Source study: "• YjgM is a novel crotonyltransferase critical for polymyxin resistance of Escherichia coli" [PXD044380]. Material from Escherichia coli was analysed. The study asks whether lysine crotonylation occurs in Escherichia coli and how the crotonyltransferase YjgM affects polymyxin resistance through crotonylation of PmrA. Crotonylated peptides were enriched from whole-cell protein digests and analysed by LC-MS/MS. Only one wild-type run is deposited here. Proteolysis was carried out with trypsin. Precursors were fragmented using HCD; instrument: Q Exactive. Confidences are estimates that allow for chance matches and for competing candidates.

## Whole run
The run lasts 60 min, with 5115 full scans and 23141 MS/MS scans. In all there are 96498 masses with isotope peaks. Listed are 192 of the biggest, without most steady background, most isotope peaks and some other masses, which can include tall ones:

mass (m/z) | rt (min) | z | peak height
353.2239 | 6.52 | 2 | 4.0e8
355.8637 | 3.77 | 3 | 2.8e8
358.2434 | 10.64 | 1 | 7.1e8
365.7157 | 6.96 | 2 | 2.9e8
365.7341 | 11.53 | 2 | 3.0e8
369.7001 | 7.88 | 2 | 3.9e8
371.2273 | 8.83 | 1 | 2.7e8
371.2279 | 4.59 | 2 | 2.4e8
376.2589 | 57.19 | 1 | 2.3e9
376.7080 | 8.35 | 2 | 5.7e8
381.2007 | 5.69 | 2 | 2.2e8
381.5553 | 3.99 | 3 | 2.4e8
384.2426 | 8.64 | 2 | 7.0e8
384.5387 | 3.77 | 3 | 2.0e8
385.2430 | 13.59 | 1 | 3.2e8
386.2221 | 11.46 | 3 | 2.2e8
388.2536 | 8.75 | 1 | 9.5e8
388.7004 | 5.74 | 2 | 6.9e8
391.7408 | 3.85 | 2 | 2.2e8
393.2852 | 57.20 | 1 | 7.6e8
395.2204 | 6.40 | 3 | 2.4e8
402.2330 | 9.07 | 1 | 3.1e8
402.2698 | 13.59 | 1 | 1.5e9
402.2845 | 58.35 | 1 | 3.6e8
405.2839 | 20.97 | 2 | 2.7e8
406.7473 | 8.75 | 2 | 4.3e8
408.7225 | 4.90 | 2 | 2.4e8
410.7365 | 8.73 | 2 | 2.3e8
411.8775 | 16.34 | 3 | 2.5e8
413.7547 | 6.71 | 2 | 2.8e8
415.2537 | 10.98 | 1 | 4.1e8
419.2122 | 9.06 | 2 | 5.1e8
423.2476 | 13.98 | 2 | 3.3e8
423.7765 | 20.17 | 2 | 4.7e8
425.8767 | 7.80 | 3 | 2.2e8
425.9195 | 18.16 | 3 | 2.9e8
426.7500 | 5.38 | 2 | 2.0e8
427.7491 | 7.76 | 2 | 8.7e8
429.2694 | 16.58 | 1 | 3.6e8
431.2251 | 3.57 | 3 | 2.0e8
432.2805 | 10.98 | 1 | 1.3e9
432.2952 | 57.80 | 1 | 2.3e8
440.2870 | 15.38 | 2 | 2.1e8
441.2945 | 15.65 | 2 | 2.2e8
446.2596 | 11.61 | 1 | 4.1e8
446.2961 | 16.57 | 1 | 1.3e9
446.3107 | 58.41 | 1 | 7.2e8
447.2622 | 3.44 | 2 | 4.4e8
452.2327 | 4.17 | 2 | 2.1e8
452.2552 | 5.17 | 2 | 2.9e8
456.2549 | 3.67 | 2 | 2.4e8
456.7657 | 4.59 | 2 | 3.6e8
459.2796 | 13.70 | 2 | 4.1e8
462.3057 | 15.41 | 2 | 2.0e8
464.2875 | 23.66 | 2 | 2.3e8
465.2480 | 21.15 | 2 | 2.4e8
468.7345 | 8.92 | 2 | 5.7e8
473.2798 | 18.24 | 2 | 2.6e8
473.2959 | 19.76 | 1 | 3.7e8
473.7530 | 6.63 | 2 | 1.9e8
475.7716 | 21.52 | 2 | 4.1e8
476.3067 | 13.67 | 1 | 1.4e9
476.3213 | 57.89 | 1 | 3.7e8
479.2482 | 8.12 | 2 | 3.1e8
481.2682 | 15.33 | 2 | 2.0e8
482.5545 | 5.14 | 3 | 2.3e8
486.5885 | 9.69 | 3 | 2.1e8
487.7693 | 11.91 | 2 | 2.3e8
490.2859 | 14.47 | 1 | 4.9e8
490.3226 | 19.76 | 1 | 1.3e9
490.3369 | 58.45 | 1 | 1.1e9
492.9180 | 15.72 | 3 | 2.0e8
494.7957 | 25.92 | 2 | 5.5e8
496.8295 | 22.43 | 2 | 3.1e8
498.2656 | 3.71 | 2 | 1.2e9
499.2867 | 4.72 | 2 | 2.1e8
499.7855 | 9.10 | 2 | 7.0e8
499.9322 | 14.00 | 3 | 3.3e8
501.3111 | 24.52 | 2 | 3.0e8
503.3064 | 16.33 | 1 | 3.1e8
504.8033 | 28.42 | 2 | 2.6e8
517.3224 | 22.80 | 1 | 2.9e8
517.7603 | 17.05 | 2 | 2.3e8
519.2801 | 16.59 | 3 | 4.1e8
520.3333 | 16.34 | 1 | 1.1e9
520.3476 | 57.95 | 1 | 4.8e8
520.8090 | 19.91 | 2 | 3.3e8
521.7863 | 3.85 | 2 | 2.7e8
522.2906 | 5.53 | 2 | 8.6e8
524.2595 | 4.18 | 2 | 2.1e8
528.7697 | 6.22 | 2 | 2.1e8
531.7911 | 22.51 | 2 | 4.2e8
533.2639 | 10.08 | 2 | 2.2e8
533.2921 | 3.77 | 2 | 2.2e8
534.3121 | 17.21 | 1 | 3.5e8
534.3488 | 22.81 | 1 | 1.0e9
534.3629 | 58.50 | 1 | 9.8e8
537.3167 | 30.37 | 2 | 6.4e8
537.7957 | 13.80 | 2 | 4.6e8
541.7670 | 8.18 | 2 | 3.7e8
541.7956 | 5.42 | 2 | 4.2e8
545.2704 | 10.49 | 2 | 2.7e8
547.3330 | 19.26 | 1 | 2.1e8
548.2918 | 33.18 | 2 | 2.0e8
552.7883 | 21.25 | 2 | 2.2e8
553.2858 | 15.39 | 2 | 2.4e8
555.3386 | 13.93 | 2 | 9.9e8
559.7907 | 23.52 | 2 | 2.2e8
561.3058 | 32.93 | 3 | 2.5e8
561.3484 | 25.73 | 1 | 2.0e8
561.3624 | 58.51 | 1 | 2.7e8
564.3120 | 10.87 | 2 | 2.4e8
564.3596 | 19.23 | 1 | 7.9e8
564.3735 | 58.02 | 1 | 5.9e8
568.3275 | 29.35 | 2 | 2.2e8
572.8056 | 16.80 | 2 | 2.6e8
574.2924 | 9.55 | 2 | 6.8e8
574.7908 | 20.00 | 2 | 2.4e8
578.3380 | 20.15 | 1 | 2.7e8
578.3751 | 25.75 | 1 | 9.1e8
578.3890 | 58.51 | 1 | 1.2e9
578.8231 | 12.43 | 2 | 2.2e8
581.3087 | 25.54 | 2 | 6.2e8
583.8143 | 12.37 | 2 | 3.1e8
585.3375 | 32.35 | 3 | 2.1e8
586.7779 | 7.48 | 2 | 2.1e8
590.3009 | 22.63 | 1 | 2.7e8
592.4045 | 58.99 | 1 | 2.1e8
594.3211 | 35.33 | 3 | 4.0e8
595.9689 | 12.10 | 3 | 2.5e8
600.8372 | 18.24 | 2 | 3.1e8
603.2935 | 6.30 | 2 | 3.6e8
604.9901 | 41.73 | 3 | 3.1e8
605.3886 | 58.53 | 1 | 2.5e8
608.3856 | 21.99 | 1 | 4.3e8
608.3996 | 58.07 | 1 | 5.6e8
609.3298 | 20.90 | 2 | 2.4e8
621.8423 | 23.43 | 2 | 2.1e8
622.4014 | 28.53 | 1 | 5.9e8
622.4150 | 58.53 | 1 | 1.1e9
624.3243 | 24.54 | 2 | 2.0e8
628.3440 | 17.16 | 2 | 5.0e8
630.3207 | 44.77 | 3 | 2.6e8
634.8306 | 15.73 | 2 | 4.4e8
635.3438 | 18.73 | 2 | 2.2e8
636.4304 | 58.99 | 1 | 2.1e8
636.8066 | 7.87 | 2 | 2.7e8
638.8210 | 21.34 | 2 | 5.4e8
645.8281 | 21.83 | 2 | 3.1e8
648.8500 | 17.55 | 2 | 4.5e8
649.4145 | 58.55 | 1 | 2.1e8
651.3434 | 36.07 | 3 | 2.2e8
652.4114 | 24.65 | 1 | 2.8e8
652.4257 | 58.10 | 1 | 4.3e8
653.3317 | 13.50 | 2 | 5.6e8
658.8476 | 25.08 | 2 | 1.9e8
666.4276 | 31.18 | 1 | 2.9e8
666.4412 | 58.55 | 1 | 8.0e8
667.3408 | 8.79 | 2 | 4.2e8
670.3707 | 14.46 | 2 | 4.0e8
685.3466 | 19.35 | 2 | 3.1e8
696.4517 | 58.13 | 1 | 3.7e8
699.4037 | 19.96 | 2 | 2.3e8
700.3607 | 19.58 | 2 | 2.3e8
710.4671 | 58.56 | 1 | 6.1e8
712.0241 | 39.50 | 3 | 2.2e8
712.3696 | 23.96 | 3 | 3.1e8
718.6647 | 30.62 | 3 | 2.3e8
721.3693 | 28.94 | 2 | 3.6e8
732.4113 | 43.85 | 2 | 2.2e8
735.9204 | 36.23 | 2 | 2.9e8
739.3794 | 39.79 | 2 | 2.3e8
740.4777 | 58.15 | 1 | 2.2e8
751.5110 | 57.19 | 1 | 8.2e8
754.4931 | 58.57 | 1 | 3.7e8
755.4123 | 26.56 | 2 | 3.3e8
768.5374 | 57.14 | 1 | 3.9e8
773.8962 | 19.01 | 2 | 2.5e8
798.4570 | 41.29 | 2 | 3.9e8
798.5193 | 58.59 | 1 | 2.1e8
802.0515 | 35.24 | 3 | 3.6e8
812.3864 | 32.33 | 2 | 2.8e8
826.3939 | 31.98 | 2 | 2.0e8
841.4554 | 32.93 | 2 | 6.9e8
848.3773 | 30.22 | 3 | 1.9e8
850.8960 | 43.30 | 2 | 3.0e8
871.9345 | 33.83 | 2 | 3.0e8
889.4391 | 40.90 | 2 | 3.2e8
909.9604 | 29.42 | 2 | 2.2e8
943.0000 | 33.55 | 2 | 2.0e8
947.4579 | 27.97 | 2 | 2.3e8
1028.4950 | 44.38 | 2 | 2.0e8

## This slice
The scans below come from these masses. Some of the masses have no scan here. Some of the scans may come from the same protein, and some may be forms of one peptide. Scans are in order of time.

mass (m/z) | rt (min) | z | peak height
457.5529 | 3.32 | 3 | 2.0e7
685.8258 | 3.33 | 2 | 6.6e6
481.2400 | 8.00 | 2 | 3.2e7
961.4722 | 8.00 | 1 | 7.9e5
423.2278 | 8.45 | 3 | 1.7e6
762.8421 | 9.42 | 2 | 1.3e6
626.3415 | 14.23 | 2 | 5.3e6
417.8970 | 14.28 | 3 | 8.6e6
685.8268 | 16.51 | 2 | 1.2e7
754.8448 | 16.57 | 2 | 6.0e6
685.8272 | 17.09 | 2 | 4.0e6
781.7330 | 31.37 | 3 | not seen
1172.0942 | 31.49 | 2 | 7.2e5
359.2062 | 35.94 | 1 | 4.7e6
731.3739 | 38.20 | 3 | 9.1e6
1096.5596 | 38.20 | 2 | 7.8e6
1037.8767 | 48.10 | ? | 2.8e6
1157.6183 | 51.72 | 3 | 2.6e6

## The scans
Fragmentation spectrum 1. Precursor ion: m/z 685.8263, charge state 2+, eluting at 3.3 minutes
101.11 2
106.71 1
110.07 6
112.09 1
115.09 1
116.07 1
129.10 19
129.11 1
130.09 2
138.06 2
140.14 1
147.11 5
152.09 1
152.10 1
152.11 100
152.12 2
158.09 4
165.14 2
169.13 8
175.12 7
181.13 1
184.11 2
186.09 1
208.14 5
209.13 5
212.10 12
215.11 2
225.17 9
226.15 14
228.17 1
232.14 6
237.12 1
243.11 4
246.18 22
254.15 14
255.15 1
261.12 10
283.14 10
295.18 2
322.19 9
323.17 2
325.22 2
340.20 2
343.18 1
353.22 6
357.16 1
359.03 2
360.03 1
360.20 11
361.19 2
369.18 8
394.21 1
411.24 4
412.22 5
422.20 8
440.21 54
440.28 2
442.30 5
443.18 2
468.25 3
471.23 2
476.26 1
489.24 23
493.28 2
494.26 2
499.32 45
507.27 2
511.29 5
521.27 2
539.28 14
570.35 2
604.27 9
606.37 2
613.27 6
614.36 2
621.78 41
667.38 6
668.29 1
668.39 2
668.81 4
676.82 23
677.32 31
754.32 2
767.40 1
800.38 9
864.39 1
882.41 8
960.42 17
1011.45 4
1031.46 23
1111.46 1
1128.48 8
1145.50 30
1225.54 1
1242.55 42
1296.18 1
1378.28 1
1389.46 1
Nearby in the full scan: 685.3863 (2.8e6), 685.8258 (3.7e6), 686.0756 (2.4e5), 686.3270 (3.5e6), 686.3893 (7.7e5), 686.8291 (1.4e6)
Proposed sequence: KPNAC(+57.02)K(+68.03)DEQGR - 99%
Fragment assignments: 175.12 = y1; 232.14 = y2; 360.20 = y3; 489.24 = y4; 604.27 = y5; 800.38 = y6; 960.42 = y7; 1031.46 = y8; 1145.50 = y9; 1242.55 = y10; 621.78 = y10(2+); 226.15 = b2; 340.20 = b3; 411.24 = b4; 882.41 = b7; 1011.45 = b8; 158.09 = y1-NH3; 215.11 = y2-NH3; 343.18 = y3-NH3; 471.23 = y4-H2O; 1128.48 = y9-NH3; 1225.54 = y10-NH3; 613.27 = y10-NH3(2+); 208.14 = b2-H2O; 209.13 = b2-NH3; 322.19 = b3-H2O; 323.17 = b3-NH3; 394.21 = b4-NH3; 101.11 = a1; 676.82 = precursor-H2O(2+); 677.32 = precursor-NH3(2+); 184.11 = int(PN-CO); 186.09 = int(NA); 212.10 = int(PN); 283.14 = int(PNA); 357.16 = int(C(+57.02)K(+68.03)); 754.32 = int(PNAC(+57.02)K(+68.03)D); 112.09 = imm. R-NH3; 129.11 = imm. R

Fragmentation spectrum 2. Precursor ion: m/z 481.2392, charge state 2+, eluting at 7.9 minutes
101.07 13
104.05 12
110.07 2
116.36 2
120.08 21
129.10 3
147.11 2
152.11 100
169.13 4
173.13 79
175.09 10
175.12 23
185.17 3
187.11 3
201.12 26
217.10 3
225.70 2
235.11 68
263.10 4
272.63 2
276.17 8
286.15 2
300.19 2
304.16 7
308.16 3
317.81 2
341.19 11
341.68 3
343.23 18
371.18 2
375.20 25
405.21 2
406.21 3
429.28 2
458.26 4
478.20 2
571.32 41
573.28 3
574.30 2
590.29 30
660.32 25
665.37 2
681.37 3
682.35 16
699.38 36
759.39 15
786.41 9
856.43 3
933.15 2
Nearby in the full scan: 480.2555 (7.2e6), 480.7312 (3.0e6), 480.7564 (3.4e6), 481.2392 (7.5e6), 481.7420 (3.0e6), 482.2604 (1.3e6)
Proposed sequence: DFQK(+68.03)AER - 90%
Fragment assignments: 175.12 = y1; 304.16 = y2; 375.20 = y3; 571.32 = y4; 699.38 = y5; 263.10 = b2; 681.37 = y5-H2O; 682.35 = y5-NH3; 341.19 = y5-H2O(2+); 341.68 = y5-NH3(2+); 235.11 = a2; 101.07 = imm. Q; 120.08 = imm. F

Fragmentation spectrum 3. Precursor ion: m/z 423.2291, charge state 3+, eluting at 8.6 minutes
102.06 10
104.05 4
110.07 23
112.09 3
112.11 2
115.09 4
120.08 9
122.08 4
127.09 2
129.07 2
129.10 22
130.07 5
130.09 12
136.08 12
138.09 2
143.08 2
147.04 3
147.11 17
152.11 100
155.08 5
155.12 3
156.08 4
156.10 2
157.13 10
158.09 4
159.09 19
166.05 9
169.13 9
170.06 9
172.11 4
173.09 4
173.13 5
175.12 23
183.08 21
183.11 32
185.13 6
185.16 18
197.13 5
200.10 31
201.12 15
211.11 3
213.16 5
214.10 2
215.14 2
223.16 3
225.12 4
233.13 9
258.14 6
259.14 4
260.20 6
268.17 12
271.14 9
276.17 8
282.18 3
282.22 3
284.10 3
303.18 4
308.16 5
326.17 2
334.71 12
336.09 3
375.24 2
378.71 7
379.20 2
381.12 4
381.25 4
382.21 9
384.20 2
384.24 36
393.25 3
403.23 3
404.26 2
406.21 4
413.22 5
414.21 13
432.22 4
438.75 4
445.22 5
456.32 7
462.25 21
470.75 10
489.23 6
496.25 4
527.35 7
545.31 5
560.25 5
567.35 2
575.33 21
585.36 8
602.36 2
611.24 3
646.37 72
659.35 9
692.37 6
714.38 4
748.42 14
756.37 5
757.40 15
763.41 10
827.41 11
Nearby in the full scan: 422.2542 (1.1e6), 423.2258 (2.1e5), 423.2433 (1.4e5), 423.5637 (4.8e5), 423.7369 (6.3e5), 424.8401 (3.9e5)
Proposed sequence: EVVLAK(+68.03)M(+15.99)HEK - 99%
Fragment assignments: 147.11 = y1; 413.22 = y3; 560.25 = y4; 756.37 = y5; 827.41 = y6; 414.21 = y6(2+); 470.75 = y7(2+); 129.10 = y1-H2O; 130.09 = y1-NH3; 258.14 = y2-H2O; 130.07 = y2-NH3(2+); 496.25 = y4-CH4SO; 692.37 = y5-CH4SO; 763.41 = y6-CH4SO; 382.21 = y6-CH4SO(2+); 438.75 = y7-CH4SO(2+); 211.11 = b2-H2O; 102.06 = a1; 201.12 = a2; 104.05 = imm. M; 110.07 = imm. H

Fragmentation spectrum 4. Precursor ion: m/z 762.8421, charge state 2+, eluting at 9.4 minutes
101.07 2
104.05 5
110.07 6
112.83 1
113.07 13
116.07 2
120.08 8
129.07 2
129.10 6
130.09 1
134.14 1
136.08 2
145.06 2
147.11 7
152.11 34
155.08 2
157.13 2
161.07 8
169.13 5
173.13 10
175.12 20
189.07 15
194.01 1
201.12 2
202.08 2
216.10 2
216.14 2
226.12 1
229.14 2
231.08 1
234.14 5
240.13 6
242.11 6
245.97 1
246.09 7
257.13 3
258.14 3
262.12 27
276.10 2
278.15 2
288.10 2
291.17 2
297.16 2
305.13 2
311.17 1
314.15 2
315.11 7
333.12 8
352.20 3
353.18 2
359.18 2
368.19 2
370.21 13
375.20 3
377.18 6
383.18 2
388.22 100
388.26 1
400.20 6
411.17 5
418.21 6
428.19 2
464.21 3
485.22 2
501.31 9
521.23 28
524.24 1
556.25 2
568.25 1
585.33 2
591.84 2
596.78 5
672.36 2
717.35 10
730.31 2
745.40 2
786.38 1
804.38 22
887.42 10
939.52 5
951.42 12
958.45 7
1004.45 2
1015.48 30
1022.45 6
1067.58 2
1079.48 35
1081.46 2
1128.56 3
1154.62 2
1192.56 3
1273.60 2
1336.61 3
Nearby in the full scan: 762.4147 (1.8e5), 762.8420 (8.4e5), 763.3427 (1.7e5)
Proposed sequence: GMGSLGAM(+15.99)SK(+68.03)GSSDR - 99%
Fragment assignments: 175.12 = y1; 377.18 = y3; 464.21 = y4; 521.23 = y5; 717.35 = y6; 804.38 = y7; 951.42 = y8; 1022.45 = y9; 1079.48 = y10; 1192.56 = y11; 596.78 = y11(2+); 1336.61 = y13; 189.07 = b2; 246.09 = b3; 333.12 = b4; 1004.45 = b10; 786.38 = y7-H2O; 887.42 = y8-CH4SO; 958.45 = y9-CH4SO; 1015.48 = y10-CH4SO; 315.11 = b4-H2O; 428.19 = b5-H2O; 485.22 = b6-H2O; 556.25 = b7-H2O; 161.07 = a2; 305.13 = a4; 240.13 = int(GSL-H2O); 258.14 = int(GSL); 276.10 = int(MGS); 104.05 = imm. M

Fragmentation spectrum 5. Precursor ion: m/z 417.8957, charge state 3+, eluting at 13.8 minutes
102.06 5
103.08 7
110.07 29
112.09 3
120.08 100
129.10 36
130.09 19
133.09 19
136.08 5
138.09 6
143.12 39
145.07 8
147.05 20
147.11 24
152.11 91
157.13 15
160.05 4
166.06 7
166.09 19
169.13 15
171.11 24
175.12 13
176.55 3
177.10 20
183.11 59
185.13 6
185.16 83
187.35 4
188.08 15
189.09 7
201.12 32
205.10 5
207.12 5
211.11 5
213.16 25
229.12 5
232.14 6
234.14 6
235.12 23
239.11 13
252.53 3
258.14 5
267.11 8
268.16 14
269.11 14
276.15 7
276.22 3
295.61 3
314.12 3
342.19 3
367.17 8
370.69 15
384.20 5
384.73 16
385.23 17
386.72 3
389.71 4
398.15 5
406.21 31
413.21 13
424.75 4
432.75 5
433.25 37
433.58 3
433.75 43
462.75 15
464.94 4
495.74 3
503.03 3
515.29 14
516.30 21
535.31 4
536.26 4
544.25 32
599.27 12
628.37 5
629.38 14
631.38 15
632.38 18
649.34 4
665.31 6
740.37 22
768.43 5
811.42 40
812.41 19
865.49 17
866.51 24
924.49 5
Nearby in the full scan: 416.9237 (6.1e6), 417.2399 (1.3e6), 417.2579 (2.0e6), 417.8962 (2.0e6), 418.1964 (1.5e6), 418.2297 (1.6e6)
Relative to scan 3, this peptide measures about 16.00 Da lighter. Shared peaks include scan 3's y1 and y3. Shifted by that mass, divided by the ion's charge: scan 3's y4 to 544.25, y5 to 740.37, y6 to 811.42, y6(2+) to 406.21, y7(2+) to 462.75.
Proposed sequence: EVVLAK(+68.03)MHEK - 99%
Fragment assignments: 147.11 = y1; 276.15 = y2; 413.21 = y3; 544.25 = y4; 740.37 = y5; 370.69 = y5(2+); 811.42 = y6; 406.21 = y6(2+); 924.49 = y7; 462.75 = y7(2+); 229.12 = b2; 129.10 = y1-H2O; 130.09 = y1-NH3; 258.14 = y2-H2O; 211.11 = b2-H2O; 102.06 = a1; 201.12 = a2; 398.15 = int(MHE); 536.26 = int(AK(+68.03)MH); 110.07 = imm. H

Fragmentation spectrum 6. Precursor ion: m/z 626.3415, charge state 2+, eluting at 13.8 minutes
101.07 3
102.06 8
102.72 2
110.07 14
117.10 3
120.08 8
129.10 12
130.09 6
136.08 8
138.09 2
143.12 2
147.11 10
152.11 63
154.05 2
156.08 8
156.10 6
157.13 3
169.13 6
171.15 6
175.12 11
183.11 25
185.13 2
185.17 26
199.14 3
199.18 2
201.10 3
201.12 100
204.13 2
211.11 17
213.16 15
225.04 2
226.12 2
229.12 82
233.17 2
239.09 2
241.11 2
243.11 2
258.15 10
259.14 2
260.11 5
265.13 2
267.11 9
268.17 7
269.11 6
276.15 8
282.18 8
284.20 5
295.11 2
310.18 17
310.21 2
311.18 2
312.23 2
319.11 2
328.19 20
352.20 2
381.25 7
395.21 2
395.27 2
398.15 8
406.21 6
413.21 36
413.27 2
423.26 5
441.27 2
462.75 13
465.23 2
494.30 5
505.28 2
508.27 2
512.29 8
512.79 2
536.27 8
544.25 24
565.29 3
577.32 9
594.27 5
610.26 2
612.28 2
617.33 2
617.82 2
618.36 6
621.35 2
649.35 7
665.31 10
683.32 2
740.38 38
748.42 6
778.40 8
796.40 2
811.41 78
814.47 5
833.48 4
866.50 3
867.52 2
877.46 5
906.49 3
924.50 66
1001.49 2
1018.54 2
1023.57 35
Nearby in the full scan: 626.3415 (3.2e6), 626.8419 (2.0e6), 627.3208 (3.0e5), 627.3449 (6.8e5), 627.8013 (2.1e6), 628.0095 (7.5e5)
The same neutral mass as scan 5, at another charge and at about the same time. The peaks in common include scan 5's y2, y3, y4, y5, y6, y6(2+), y7 and y7(2+).
Proposed sequence: EVVLAK(+68.03)MHEK - 99%
Fragment assignments: 147.11 = y1; 276.15 = y2; 413.21 = y3; 544.25 = y4; 740.38 = y5; 811.41 = y6; 406.21 = y6(2+); 924.50 = y7; 462.75 = y7(2+); 1023.57 = y8; 229.12 = b2; 328.19 = b3; 441.27 = b4; 129.10 = y1-H2O; 130.09 = y1-NH3; 258.15 = y2-H2O; 395.21 = y3-H2O; 906.49 = y7-H2O; 211.11 = b2-H2O; 310.18 = b3-H2O; 423.26 = b4-H2O; 494.30 = b5-H2O; 102.06 = a1; 201.12 = a2; 157.13 = int(LA-CO); 171.15 = int(VV-CO); 185.13 = int(LA); 185.17 = int(VL-CO); 199.14 = int(VV); 213.16 = int(VL); 241.11 = int(MH-CO); 267.11 = int(HE); 268.17 = int(AK(+68.03)); 269.11 = int(MH); 284.20 = int(VLA); 312.23 = int(VVL); 381.25 = int(LAK(+68.03)); 398.15 = int(MHE); 465.23 = int(K(+68.03)MH); 512.29 = int(LAK(+68.03)M); 536.27 = int(AK(+68.03)MH); 594.27 = int(K(+68.03)MHE); 110.07 = imm. H

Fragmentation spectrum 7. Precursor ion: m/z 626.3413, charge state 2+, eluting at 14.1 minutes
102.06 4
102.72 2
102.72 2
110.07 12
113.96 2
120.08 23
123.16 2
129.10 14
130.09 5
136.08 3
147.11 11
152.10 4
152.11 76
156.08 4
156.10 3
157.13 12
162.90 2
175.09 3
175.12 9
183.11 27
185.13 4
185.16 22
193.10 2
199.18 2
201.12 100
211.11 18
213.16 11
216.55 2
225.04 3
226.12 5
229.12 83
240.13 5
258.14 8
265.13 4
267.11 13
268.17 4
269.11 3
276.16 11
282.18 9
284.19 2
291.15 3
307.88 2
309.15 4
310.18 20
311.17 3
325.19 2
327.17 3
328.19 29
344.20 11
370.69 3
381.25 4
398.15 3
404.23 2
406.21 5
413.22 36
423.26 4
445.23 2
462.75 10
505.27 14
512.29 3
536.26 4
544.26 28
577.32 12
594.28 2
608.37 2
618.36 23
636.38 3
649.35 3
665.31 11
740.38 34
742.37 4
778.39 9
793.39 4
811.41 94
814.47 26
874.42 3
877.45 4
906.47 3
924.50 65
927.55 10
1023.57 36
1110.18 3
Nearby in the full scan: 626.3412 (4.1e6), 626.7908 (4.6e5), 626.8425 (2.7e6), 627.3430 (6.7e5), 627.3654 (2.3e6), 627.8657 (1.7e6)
Same precursor as scan 6 and at about the same time. Recurring here: that scan's y3, y4, y5, y6, y6(2+), y7, y7(2+) and y8.
Proposed sequence: EVVLAK(+68.03)MHEK - 99%
Fragment assignments: 147.11 = y1; 276.16 = y2; 413.22 = y3; 544.26 = y4; 740.38 = y5; 370.69 = y5(2+); 811.41 = y6; 406.21 = y6(2+); 924.50 = y7; 462.75 = y7(2+); 1023.57 = y8; 512.29 = y8(2+); 229.12 = b2; 328.19 = b3; 129.10 = y1-H2O; 130.09 = y1-NH3; 258.14 = y2-H2O; 211.11 = b2-H2O; 310.18 = b3-H2O; 423.26 = b4-H2O; 102.06 = a1; 201.12 = a2; 157.13 = int(LA-CO); 185.13 = int(LA); 185.16 = int(VL-CO); 213.16 = int(VL); 267.11 = int(HE); 268.17 = int(AK(+68.03)); 269.11 = int(MH); 381.25 = int(LAK(+68.03)); 536.26 = int(AK(+68.03)MH); 110.07 = imm. H

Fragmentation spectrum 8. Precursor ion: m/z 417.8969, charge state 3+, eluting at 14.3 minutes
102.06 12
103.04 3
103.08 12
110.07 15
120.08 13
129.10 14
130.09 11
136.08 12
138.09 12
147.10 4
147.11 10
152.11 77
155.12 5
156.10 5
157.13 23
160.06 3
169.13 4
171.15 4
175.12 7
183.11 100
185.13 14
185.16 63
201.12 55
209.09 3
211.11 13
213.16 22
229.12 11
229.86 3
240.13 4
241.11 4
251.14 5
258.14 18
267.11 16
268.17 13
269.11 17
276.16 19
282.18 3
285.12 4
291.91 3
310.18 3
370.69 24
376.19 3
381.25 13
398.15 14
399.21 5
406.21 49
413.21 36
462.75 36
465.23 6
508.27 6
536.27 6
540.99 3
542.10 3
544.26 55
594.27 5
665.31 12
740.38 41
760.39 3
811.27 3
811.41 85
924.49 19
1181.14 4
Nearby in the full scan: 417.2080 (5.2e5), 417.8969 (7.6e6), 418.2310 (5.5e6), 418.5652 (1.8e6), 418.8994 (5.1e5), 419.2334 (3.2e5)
Same neutral mass as scan 6, at another charge and at about the same time. The peaks in common include that scan's y1, y2, y3, y4, y5, y6, y6(2+) and y7(2+).
Proposed sequence: EVVLAK(+68.03)MHEK - 99%
Fragment assignments: 147.11 = y1; 276.16 = y2; 413.21 = y3; 544.26 = y4; 740.38 = y5; 370.69 = y5(2+); 811.41 = y6; 406.21 = y6(2+); 462.75 = y7(2+); 229.12 = b2; 129.10 = y1-H2O; 130.09 = y1-NH3; 258.14 = y2-H2O; 211.11 = b2-H2O; 310.18 = b3-H2O; 102.06 = a1; 201.12 = a2; 157.13 = int(LA-CO); 185.13 = int(LA); 185.16 = int(VL-CO); 213.16 = int(VL); 241.11 = int(MH-CO); 267.11 = int(HE); 268.17 = int(AK(+68.03)); 269.11 = int(MH); 381.25 = int(LAK(+68.03)); 398.15 = int(MHE); 399.21 = int(AK(+68.03)M); 465.23 = int(K(+68.03)MH); 536.27 = int(AK(+68.03)MH); 594.27 = int(K(+68.03)MHE); 110.07 = imm. H

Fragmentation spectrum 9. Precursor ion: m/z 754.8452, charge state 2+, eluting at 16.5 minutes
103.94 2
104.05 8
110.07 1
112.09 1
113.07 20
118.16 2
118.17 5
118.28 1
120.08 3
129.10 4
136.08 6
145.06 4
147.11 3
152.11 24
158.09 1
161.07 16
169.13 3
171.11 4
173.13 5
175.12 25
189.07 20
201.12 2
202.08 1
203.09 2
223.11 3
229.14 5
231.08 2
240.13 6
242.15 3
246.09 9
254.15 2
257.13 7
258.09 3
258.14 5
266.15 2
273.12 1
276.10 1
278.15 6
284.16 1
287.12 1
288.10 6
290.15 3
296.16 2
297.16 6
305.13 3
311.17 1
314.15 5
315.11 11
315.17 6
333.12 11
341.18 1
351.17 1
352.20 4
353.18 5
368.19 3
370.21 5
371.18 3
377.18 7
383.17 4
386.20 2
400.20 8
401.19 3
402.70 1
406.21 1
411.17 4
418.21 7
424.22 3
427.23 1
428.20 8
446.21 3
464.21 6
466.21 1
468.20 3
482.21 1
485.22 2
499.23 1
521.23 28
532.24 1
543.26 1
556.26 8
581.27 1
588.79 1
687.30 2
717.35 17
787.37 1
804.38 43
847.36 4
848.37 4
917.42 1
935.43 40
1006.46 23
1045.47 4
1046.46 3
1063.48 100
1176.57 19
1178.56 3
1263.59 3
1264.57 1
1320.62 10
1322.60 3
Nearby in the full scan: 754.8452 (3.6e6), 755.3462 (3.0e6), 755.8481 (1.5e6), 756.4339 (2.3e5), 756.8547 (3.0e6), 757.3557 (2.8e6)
Compared with scan 4, the neutral mass is about 15.99 Da lighter. Recurring here: that scan's b3, b4, y1, y3, y4, y5, y6 and y7. Shifted by that mass, divided by the ion's charge: that scan's y8 to 935.43, y9 to 1006.46, y10 to 1063.48, y11 to 1176.57, y11(2+) to 588.79.
Proposed sequence: GMGSLGAMSK(+68.03)GSSDR - 99%
Fragment assignments: 175.12 = y1; 290.15 = y2; 377.18 = y3; 464.21 = y4; 521.23 = y5; 717.35 = y6; 804.38 = y7; 402.70 = y7(2+); 935.43 = y8; 1006.46 = y9; 1063.48 = y10; 532.24 = y10(2+); 1176.57 = y11; 588.79 = y11(2+); 1320.62 = y13; 189.07 = b2; 246.09 = b3; 333.12 = b4; 446.21 = b5; 1045.47 = b11; 158.09 = y1-NH3; 273.12 = y2-NH3; 917.42 = y8-H2O; 1046.46 = y10-NH3; 315.11 = b4-H2O; 428.20 = b5-H2O; 485.22 = b6-H2O; 556.26 = b7-H2O; 687.30 = b8-H2O; 161.07 = a2; 305.13 = a4; 418.21 = a5; 145.06 = int(GS); 171.11 = int(LG); 173.13 = int(SL-CO); 201.12 = int(SL); 203.09 = int(AM); 240.13 = int(GSL-H2O); 242.15 = int(LGA); 254.15 = int(K(+68.03)G); 258.09 = int(MGS-H2O); 258.14 = int(GSL); 266.15 = int(SK(+68.03)-H2O); 276.10 = int(MGS); 284.16 = int(SK(+68.03)); 315.17 = int(GSLG); 341.18 = int(SK(+68.03)G); 104.05 = imm. M; 112.09 = imm. R-NH3

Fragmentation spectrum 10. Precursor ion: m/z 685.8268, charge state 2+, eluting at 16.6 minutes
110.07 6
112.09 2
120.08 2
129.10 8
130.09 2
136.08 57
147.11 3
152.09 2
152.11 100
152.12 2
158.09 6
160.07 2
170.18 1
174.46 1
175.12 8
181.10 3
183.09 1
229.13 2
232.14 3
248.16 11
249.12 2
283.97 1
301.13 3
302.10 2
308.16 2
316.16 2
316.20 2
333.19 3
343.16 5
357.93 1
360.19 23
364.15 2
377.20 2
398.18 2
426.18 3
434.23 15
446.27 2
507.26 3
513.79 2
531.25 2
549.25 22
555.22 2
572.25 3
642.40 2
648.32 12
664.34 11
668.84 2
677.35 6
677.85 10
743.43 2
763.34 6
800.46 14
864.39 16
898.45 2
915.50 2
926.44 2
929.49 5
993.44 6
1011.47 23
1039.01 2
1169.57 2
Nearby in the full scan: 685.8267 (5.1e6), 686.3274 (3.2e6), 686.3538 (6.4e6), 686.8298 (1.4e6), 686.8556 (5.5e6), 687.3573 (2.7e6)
Same precursor as scan 1, but 13 min later. Recurring here: scan 1's b8, y1, y2 and y3.
Proposed sequence: KPNAC(+57.02)K(+68.03)DEQGR - 85%
Fragment assignments: 175.12 = y1; 232.14 = y2; 360.19 = y3; 1011.47 = b8; 158.09 = y1-NH3; 864.39 = b7-H2O; 993.44 = b8-H2O; 112.09 = imm. R-NH3

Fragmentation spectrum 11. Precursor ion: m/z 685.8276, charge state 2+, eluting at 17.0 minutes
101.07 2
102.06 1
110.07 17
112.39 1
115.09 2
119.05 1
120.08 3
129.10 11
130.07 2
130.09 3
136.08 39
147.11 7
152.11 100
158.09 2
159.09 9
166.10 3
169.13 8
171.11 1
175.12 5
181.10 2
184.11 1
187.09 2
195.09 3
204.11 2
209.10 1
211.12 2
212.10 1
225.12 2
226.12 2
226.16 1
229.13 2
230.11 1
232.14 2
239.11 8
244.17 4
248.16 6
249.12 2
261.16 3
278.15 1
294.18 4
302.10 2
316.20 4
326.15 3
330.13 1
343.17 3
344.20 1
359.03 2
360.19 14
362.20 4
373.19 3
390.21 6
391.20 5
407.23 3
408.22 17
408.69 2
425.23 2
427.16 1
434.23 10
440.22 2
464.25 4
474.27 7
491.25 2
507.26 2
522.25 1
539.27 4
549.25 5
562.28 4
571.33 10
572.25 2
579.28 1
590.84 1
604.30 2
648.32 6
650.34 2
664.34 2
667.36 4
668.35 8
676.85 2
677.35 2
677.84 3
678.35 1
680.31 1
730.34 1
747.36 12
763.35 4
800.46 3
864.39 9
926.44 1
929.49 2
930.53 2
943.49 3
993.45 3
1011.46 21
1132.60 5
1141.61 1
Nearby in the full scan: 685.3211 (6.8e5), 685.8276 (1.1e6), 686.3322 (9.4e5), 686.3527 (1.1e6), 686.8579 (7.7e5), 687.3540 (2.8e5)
The same precursor as scan 10 and at about the same time. A modification may sit on another residue here, which would move the fragments between the two sites. The peaks in common include scan 10's b8, y1, y2 and y3.
Proposed sequence: K(+68.03)PNAC(+57.02)KDEQGR - 85%; else KPNAC(+57.02)K(+68.03)DEQGR - 5%
Fragment assignments for the leading candidate: 175.12 = y1; 232.14 = y2; 360.19 = y3; 294.18 = b2; 408.22 = b3; 1011.46 = b8; 158.09 = y1-NH3; 343.17 = y3-NH3; 390.21 = b3-H2O; 391.20 = b3-NH3; 864.39 = b7-H2O; 993.45 = b8-H2O; 169.13 = a1; 101.07 = imm. Q; 102.06 = imm. E

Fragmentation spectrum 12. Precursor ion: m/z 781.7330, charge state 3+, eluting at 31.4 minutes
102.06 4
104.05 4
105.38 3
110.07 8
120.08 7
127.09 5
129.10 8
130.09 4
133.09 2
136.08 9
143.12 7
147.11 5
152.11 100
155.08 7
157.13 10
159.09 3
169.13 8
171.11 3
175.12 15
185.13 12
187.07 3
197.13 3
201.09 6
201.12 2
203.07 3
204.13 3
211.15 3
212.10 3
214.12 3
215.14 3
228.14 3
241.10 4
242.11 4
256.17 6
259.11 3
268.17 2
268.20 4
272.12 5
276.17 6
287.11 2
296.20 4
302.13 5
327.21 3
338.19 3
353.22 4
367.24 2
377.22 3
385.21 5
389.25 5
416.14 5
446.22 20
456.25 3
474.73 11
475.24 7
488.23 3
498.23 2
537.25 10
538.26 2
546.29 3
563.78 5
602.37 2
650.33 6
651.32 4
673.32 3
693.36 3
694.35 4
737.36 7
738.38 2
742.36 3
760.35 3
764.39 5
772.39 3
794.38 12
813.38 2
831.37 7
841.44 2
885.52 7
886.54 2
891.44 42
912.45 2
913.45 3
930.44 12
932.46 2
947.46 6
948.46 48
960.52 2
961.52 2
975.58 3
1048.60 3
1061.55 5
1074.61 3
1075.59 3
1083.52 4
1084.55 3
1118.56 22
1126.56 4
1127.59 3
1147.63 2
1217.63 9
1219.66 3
Proposed sequence: ALAEAGC(+57.02)SAVK(+68.03)VGIGPGSIC(+57.02)TTR - 99%
Fragment assignments: 175.12 = y1; 276.17 = y2; 537.25 = y4; 650.33 = y5; 737.36 = y6; 794.38 = y7; 891.44 = y8; 446.22 = y8(2+); 948.46 = y9; 474.73 = y9(2+); 1061.55 = y10; 1118.56 = y11; 1217.63 = y12; 185.13 = b2; 256.17 = b3; 385.21 = b4; 831.37 = b9; 930.44 = b10; 1126.56 = b11; 563.78 = b11(2+); 157.13 = a2; 127.09 = int(GP-CO); 143.12 = int(AV-CO); 155.08 = int(GP); 171.11 = int(AV); 201.09 = int(AE); 201.12 = int(SI); 212.10 = int(GPG); 228.14 = int(GIG); 242.11 = int(PGS); 268.17 = int(IGP); 268.20 = int(VK(+68.03)-CO); 272.12 = int(AEA); 296.20 = int(VK(+68.03)); 327.21 = int(VGIG); 353.22 = int(K(+68.03)VG); 367.24 = int(AVK(+68.03)); 102.06 = imm. E

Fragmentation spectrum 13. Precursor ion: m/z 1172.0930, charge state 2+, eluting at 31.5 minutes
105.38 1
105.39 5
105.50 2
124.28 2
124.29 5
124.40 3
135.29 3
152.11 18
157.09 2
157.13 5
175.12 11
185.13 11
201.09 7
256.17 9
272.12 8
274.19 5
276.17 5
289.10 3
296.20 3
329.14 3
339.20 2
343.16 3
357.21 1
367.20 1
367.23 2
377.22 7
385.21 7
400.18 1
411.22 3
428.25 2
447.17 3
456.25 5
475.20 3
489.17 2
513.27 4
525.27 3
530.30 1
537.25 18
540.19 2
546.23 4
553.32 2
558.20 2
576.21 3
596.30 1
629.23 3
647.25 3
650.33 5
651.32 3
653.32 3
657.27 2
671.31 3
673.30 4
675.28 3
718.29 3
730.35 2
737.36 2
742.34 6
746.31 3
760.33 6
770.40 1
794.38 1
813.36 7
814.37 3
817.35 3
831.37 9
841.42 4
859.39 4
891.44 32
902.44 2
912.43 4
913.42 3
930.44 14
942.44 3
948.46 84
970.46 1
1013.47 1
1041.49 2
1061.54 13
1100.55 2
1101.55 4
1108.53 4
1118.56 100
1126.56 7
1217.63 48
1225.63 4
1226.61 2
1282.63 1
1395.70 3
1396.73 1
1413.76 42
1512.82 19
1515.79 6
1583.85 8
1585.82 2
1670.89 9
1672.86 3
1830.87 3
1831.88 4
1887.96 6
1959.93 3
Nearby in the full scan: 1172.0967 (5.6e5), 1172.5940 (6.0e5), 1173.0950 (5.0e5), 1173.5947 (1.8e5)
Same neutral mass as scan 12, at another charge and at about the same time. Shared peaks include scan 12's y5, y6, y7, y8, y9, y10, y11 and y12.
Proposed sequence: ALAEAGC(+57.02)SAVK(+68.03)VGIGPGSIC(+57.02)TTR - 99%
Fragment assignments: 175.12 = y1; 276.17 = y2; 377.22 = y3; 537.25 = y4; 650.33 = y5; 737.36 = y6; 794.38 = y7; 891.44 = y8; 948.46 = y9; 1061.54 = y10; 1118.56 = y11; 1217.63 = y12; 1413.76 = y13; 1512.82 = y14; 1583.85 = y15; 1670.89 = y16; 1887.96 = y18; 185.13 = b2; 256.17 = b3; 385.21 = b4; 456.25 = b5; 513.27 = b6; 673.30 = b7; 760.33 = b8; 831.37 = b9; 930.44 = b10; 1126.56 = b11; 1225.63 = b12; 1100.55 = y11-H2O; 1101.55 = y11-NH3; 1396.73 = y13-NH3; 367.20 = b4-H2O; 813.36 = b9-H2O; 912.43 = b10-H2O; 1108.53 = b11-H2O; 157.13 = a2; 357.21 = a4; 428.25 = a5; 902.44 = a10; 201.09 = int(AE); 272.12 = int(AEA); 289.10 = int(AGC(+57.02)); 296.20 = int(VK(+68.03)); 329.14 = int(AEAG); 367.23 = int(AVK(+68.03))

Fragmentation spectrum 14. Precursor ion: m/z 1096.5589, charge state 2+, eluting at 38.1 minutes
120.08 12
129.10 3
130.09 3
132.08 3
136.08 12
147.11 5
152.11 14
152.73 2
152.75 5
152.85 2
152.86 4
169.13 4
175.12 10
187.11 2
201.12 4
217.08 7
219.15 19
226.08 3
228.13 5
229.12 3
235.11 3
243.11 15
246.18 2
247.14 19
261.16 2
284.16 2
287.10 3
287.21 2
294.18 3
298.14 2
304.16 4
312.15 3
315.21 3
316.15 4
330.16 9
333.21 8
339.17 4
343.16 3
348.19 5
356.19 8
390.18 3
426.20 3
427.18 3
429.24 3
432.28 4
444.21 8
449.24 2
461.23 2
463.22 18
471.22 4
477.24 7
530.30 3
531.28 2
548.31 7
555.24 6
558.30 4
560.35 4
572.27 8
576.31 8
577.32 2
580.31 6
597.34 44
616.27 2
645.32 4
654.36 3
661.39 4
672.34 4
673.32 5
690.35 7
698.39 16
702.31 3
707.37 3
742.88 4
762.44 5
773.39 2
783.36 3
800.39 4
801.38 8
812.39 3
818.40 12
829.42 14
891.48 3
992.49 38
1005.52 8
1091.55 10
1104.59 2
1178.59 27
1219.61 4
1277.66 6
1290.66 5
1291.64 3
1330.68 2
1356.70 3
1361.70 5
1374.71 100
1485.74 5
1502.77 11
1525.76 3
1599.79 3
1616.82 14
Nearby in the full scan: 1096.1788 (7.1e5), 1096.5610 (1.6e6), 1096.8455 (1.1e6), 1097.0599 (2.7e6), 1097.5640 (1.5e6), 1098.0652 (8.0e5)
Proposed sequence: FVTDLNQPVSVYMTPK(+68.03)ER - 99%
Fragment assignments: 175.12 = y1; 304.16 = y2; 597.34 = y4; 698.39 = y5; 829.42 = y6; 992.49 = y7; 1091.55 = y8; 1178.59 = y9; 1277.66 = y10; 1374.71 = y11; 1502.77 = y12; 1616.82 = y13; 247.14 = b2; 348.19 = b3; 463.22 = b4; 576.31 = b5; 690.35 = b6; 818.40 = b7; 580.31 = y4-NH3; 1356.70 = y11-H2O; 1485.74 = y12-NH3; 742.88 = y12-H2O(2+); 1599.79 = y13-NH3; 672.34 = b6-H2O; 673.32 = b6-NH3; 800.39 = b7-H2O; 801.38 = b7-NH3; 219.15 = a2; 548.31 = a5; 187.11 = int(VS); 201.12 = int(VT); 217.08 = int(TD); 228.13 = int(LN); 229.12 = int(DL); 243.11 = int(NQ); 284.16 = int(PVS); 294.18 = int(PK(+68.03)); 298.14 = int(VTD-H2O); 312.15 = int(TDL-H2O); 316.15 = int(VTD); 330.16 = int(TDL); 343.16 = int(DLN); 356.19 = int(LNQ); 444.21 = int(TDLN); 471.22 = int(DLNQ); 120.08 = imm. F; 136.08 = imm. Y

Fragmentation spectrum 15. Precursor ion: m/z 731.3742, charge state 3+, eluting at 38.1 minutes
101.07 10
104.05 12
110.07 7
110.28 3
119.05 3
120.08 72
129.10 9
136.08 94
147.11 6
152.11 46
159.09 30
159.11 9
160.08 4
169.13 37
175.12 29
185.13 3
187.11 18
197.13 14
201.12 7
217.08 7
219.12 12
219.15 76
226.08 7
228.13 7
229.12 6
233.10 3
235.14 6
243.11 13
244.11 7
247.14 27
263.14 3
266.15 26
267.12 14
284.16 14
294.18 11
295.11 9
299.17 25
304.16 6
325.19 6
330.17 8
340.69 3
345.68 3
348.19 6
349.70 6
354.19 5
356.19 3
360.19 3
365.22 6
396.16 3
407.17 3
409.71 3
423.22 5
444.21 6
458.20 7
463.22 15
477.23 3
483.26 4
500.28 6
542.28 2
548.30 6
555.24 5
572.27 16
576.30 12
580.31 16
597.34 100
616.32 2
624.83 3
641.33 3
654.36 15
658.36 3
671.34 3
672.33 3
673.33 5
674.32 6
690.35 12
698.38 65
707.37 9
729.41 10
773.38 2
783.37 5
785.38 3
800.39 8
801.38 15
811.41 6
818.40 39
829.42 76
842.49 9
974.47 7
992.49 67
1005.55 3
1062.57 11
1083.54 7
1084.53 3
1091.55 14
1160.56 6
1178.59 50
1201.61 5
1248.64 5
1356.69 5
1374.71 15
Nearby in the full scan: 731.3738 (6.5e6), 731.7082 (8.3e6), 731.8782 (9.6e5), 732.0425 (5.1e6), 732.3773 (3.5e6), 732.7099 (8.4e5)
Same neutral mass as scan 14, in a different charge state and at about the same time. The peaks in common include that scan's y2, y4, y5, y6, y7, y8, y9 and y11.
Proposed sequence: FVTDLNQPVSVYMTPK(+68.03)ER - 99%
Fragment assignments: 175.12 = y1; 304.16 = y2; 500.28 = y3; 597.34 = y4; 299.17 = y4(2+); 698.38 = y5; 349.70 = y5(2+); 829.42 = y6; 992.49 = y7; 1091.55 = y8; 1178.59 = y9; 1374.71 = y11; 247.14 = b2; 348.19 = b3; 463.22 = b4; 576.30 = b5; 690.35 = b6; 818.40 = b7; 580.31 = y4-NH3; 340.69 = y5-H2O(2+); 811.41 = y6-H2O; 974.47 = y7-H2O; 1356.69 = y11-H2O; 672.33 = b6-H2O; 801.38 = b7-NH3; 1083.54 = b10-H2O; 1084.53 = b10-NH3; 219.15 = a2; 159.11 = int(VS-CO); 169.13 = int(PV-CO); 187.11 = int(VS); 197.13 = int(PV); 201.12 = int(VT); 217.08 = int(TD); 228.13 = int(LN); 229.12 = int(DL); 233.10 = int(MT); 235.14 = int(VY-CO); 243.11 = int(NQ); 263.14 = int(VY); 266.15 = int(PVS-H2O); 267.12 = int(YM-CO); 284.16 = int(PVS); 294.18 = int(PK(+68.03)); 295.11 = int(YM); 325.19 = int(QPV); 330.17 = int(TDL); 356.19 = int(LNQ); 396.16 = int(YMT); 423.22 = int(PK(+68.03)E); 444.21 = int(TDLN); 101.07 = imm. Q; 104.05 = imm. M; 120.08 = imm. F; 136.08 = imm. Y

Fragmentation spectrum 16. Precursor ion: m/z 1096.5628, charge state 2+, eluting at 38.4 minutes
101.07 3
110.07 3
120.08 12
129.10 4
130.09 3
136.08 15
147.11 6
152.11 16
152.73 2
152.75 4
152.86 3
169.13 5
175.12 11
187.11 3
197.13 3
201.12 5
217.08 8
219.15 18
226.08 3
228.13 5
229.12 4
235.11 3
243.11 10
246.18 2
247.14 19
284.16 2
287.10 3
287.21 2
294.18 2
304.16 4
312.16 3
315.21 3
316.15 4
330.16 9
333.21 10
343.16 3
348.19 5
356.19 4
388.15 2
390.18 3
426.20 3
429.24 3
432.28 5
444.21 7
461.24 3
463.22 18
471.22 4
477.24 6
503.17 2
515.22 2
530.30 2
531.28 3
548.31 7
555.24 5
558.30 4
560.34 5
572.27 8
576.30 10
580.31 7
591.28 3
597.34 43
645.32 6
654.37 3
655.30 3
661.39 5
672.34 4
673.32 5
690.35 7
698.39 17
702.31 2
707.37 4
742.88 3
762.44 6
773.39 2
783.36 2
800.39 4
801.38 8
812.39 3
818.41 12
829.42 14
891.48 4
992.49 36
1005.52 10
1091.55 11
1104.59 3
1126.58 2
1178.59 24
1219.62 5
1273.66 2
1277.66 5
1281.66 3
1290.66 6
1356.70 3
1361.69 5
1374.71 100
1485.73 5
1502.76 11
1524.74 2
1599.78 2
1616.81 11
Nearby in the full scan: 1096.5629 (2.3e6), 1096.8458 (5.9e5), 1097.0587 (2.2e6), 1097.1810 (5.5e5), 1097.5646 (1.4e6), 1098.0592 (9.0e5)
The same precursor as scan 14 and at about the same time. The peaks in common include scan 14's y6, y7, y8, y9, y10, y11, y12 and y13.
Proposed sequence: FVTDLNQPVSVYMTPK(+68.03)ER - 90%
Fragment assignments: 175.12 = y1; 304.16 = y2; 597.34 = y4; 698.39 = y5; 829.42 = y6; 992.49 = y7; 1091.55 = y8; 1178.59 = y9; 1277.66 = y10; 1374.71 = y11; 1502.76 = y12; 1616.81 = y13; 247.14 = b2; 348.19 = b3; 463.22 = b4; 576.30 = b5; 690.35 = b6; 818.41 = b7; 580.31 = y4-NH3; 812.39 = y6-NH3; 1356.70 = y11-H2O; 1485.73 = y12-NH3; 742.88 = y12-H2O(2+); 1599.78 = y13-NH3; 558.30 = b5-H2O; 672.34 = b6-H2O; 673.32 = b6-NH3; 800.39 = b7-H2O; 801.38 = b7-NH3; 219.15 = a2; 548.31 = a5; 169.13 = int(PV-CO); 187.11 = int(VS); 197.13 = int(PV); 201.12 = int(VT); 217.08 = int(TD); 228.13 = int(LN); 229.12 = int(DL); 243.11 = int(NQ); 284.16 = int(PVS); 294.18 = int(PK(+68.03)); 312.16 = int(TDL-H2O); 316.15 = int(VTD); 330.16 = int(TDL); 343.16 = int(DLN); 356.19 = int(LNQ); 429.24 = int(VTDL); 444.21 = int(TDLN); 471.22 = int(DLNQ); 101.07 = imm. Q; 120.08 = imm. F; 136.08 = imm. Y

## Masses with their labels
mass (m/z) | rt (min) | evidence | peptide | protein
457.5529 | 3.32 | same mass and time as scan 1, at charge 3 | KPNAC(+57.02)K(+68.03)DEQGR | guaB
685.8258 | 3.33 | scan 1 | KPNAC(+57.02)K(+68.03)DEQGR | guaB
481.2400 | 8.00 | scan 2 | DFQK(+68.03)AER | guaB
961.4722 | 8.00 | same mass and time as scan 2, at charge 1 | DFQK(+68.03)AER | guaB
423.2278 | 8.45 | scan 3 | EVVLAK(+68.03)M(+15.99)HEK | guaB
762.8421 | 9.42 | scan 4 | GMGSLGAM(+15.99)SK(+68.03)GSSDR | guaB
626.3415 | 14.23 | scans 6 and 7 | EVVLAK(+68.03)MHEK | guaB
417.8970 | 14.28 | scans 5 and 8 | EVVLAK(+68.03)MHEK | guaB
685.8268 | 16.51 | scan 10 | KPNAC(+57.02)K(+68.03)DEQGR | guaB
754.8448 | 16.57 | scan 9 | GMGSLGAMSK(+68.03)GSSDR | guaB
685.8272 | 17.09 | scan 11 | K(+68.03)PNAC(+57.02)KDEQGR (site uncertain) | guaB
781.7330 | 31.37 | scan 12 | ALAEAGC(+57.02)SAVK(+68.03)VGIGPGSIC(+57.02)TTR | guaB
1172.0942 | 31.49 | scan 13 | ALAEAGC(+57.02)SAVK(+68.03)VGIGPGSIC(+57.02)TTR | guaB
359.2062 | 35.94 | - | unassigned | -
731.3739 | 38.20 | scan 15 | FVTDLNQPVSVYMTPK(+68.03)ER | guaB
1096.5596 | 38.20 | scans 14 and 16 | FVTDLNQPVSVYMTPK(+68.03)ER | guaB
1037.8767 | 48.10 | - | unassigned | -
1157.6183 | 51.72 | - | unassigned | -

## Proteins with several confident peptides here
- Scans 1, 2, 3, 4, 5, 6, 7, 8, 9, 10, 11, 12, 13, 14, 15 and 16: 6 peptides of Inosine-5'-monophosphate dehydrogenase (guaB, P0ADG8). These scans cover residues 141-158, 169-178, 200-217, 286-308 and 387-401 of its 488 residues.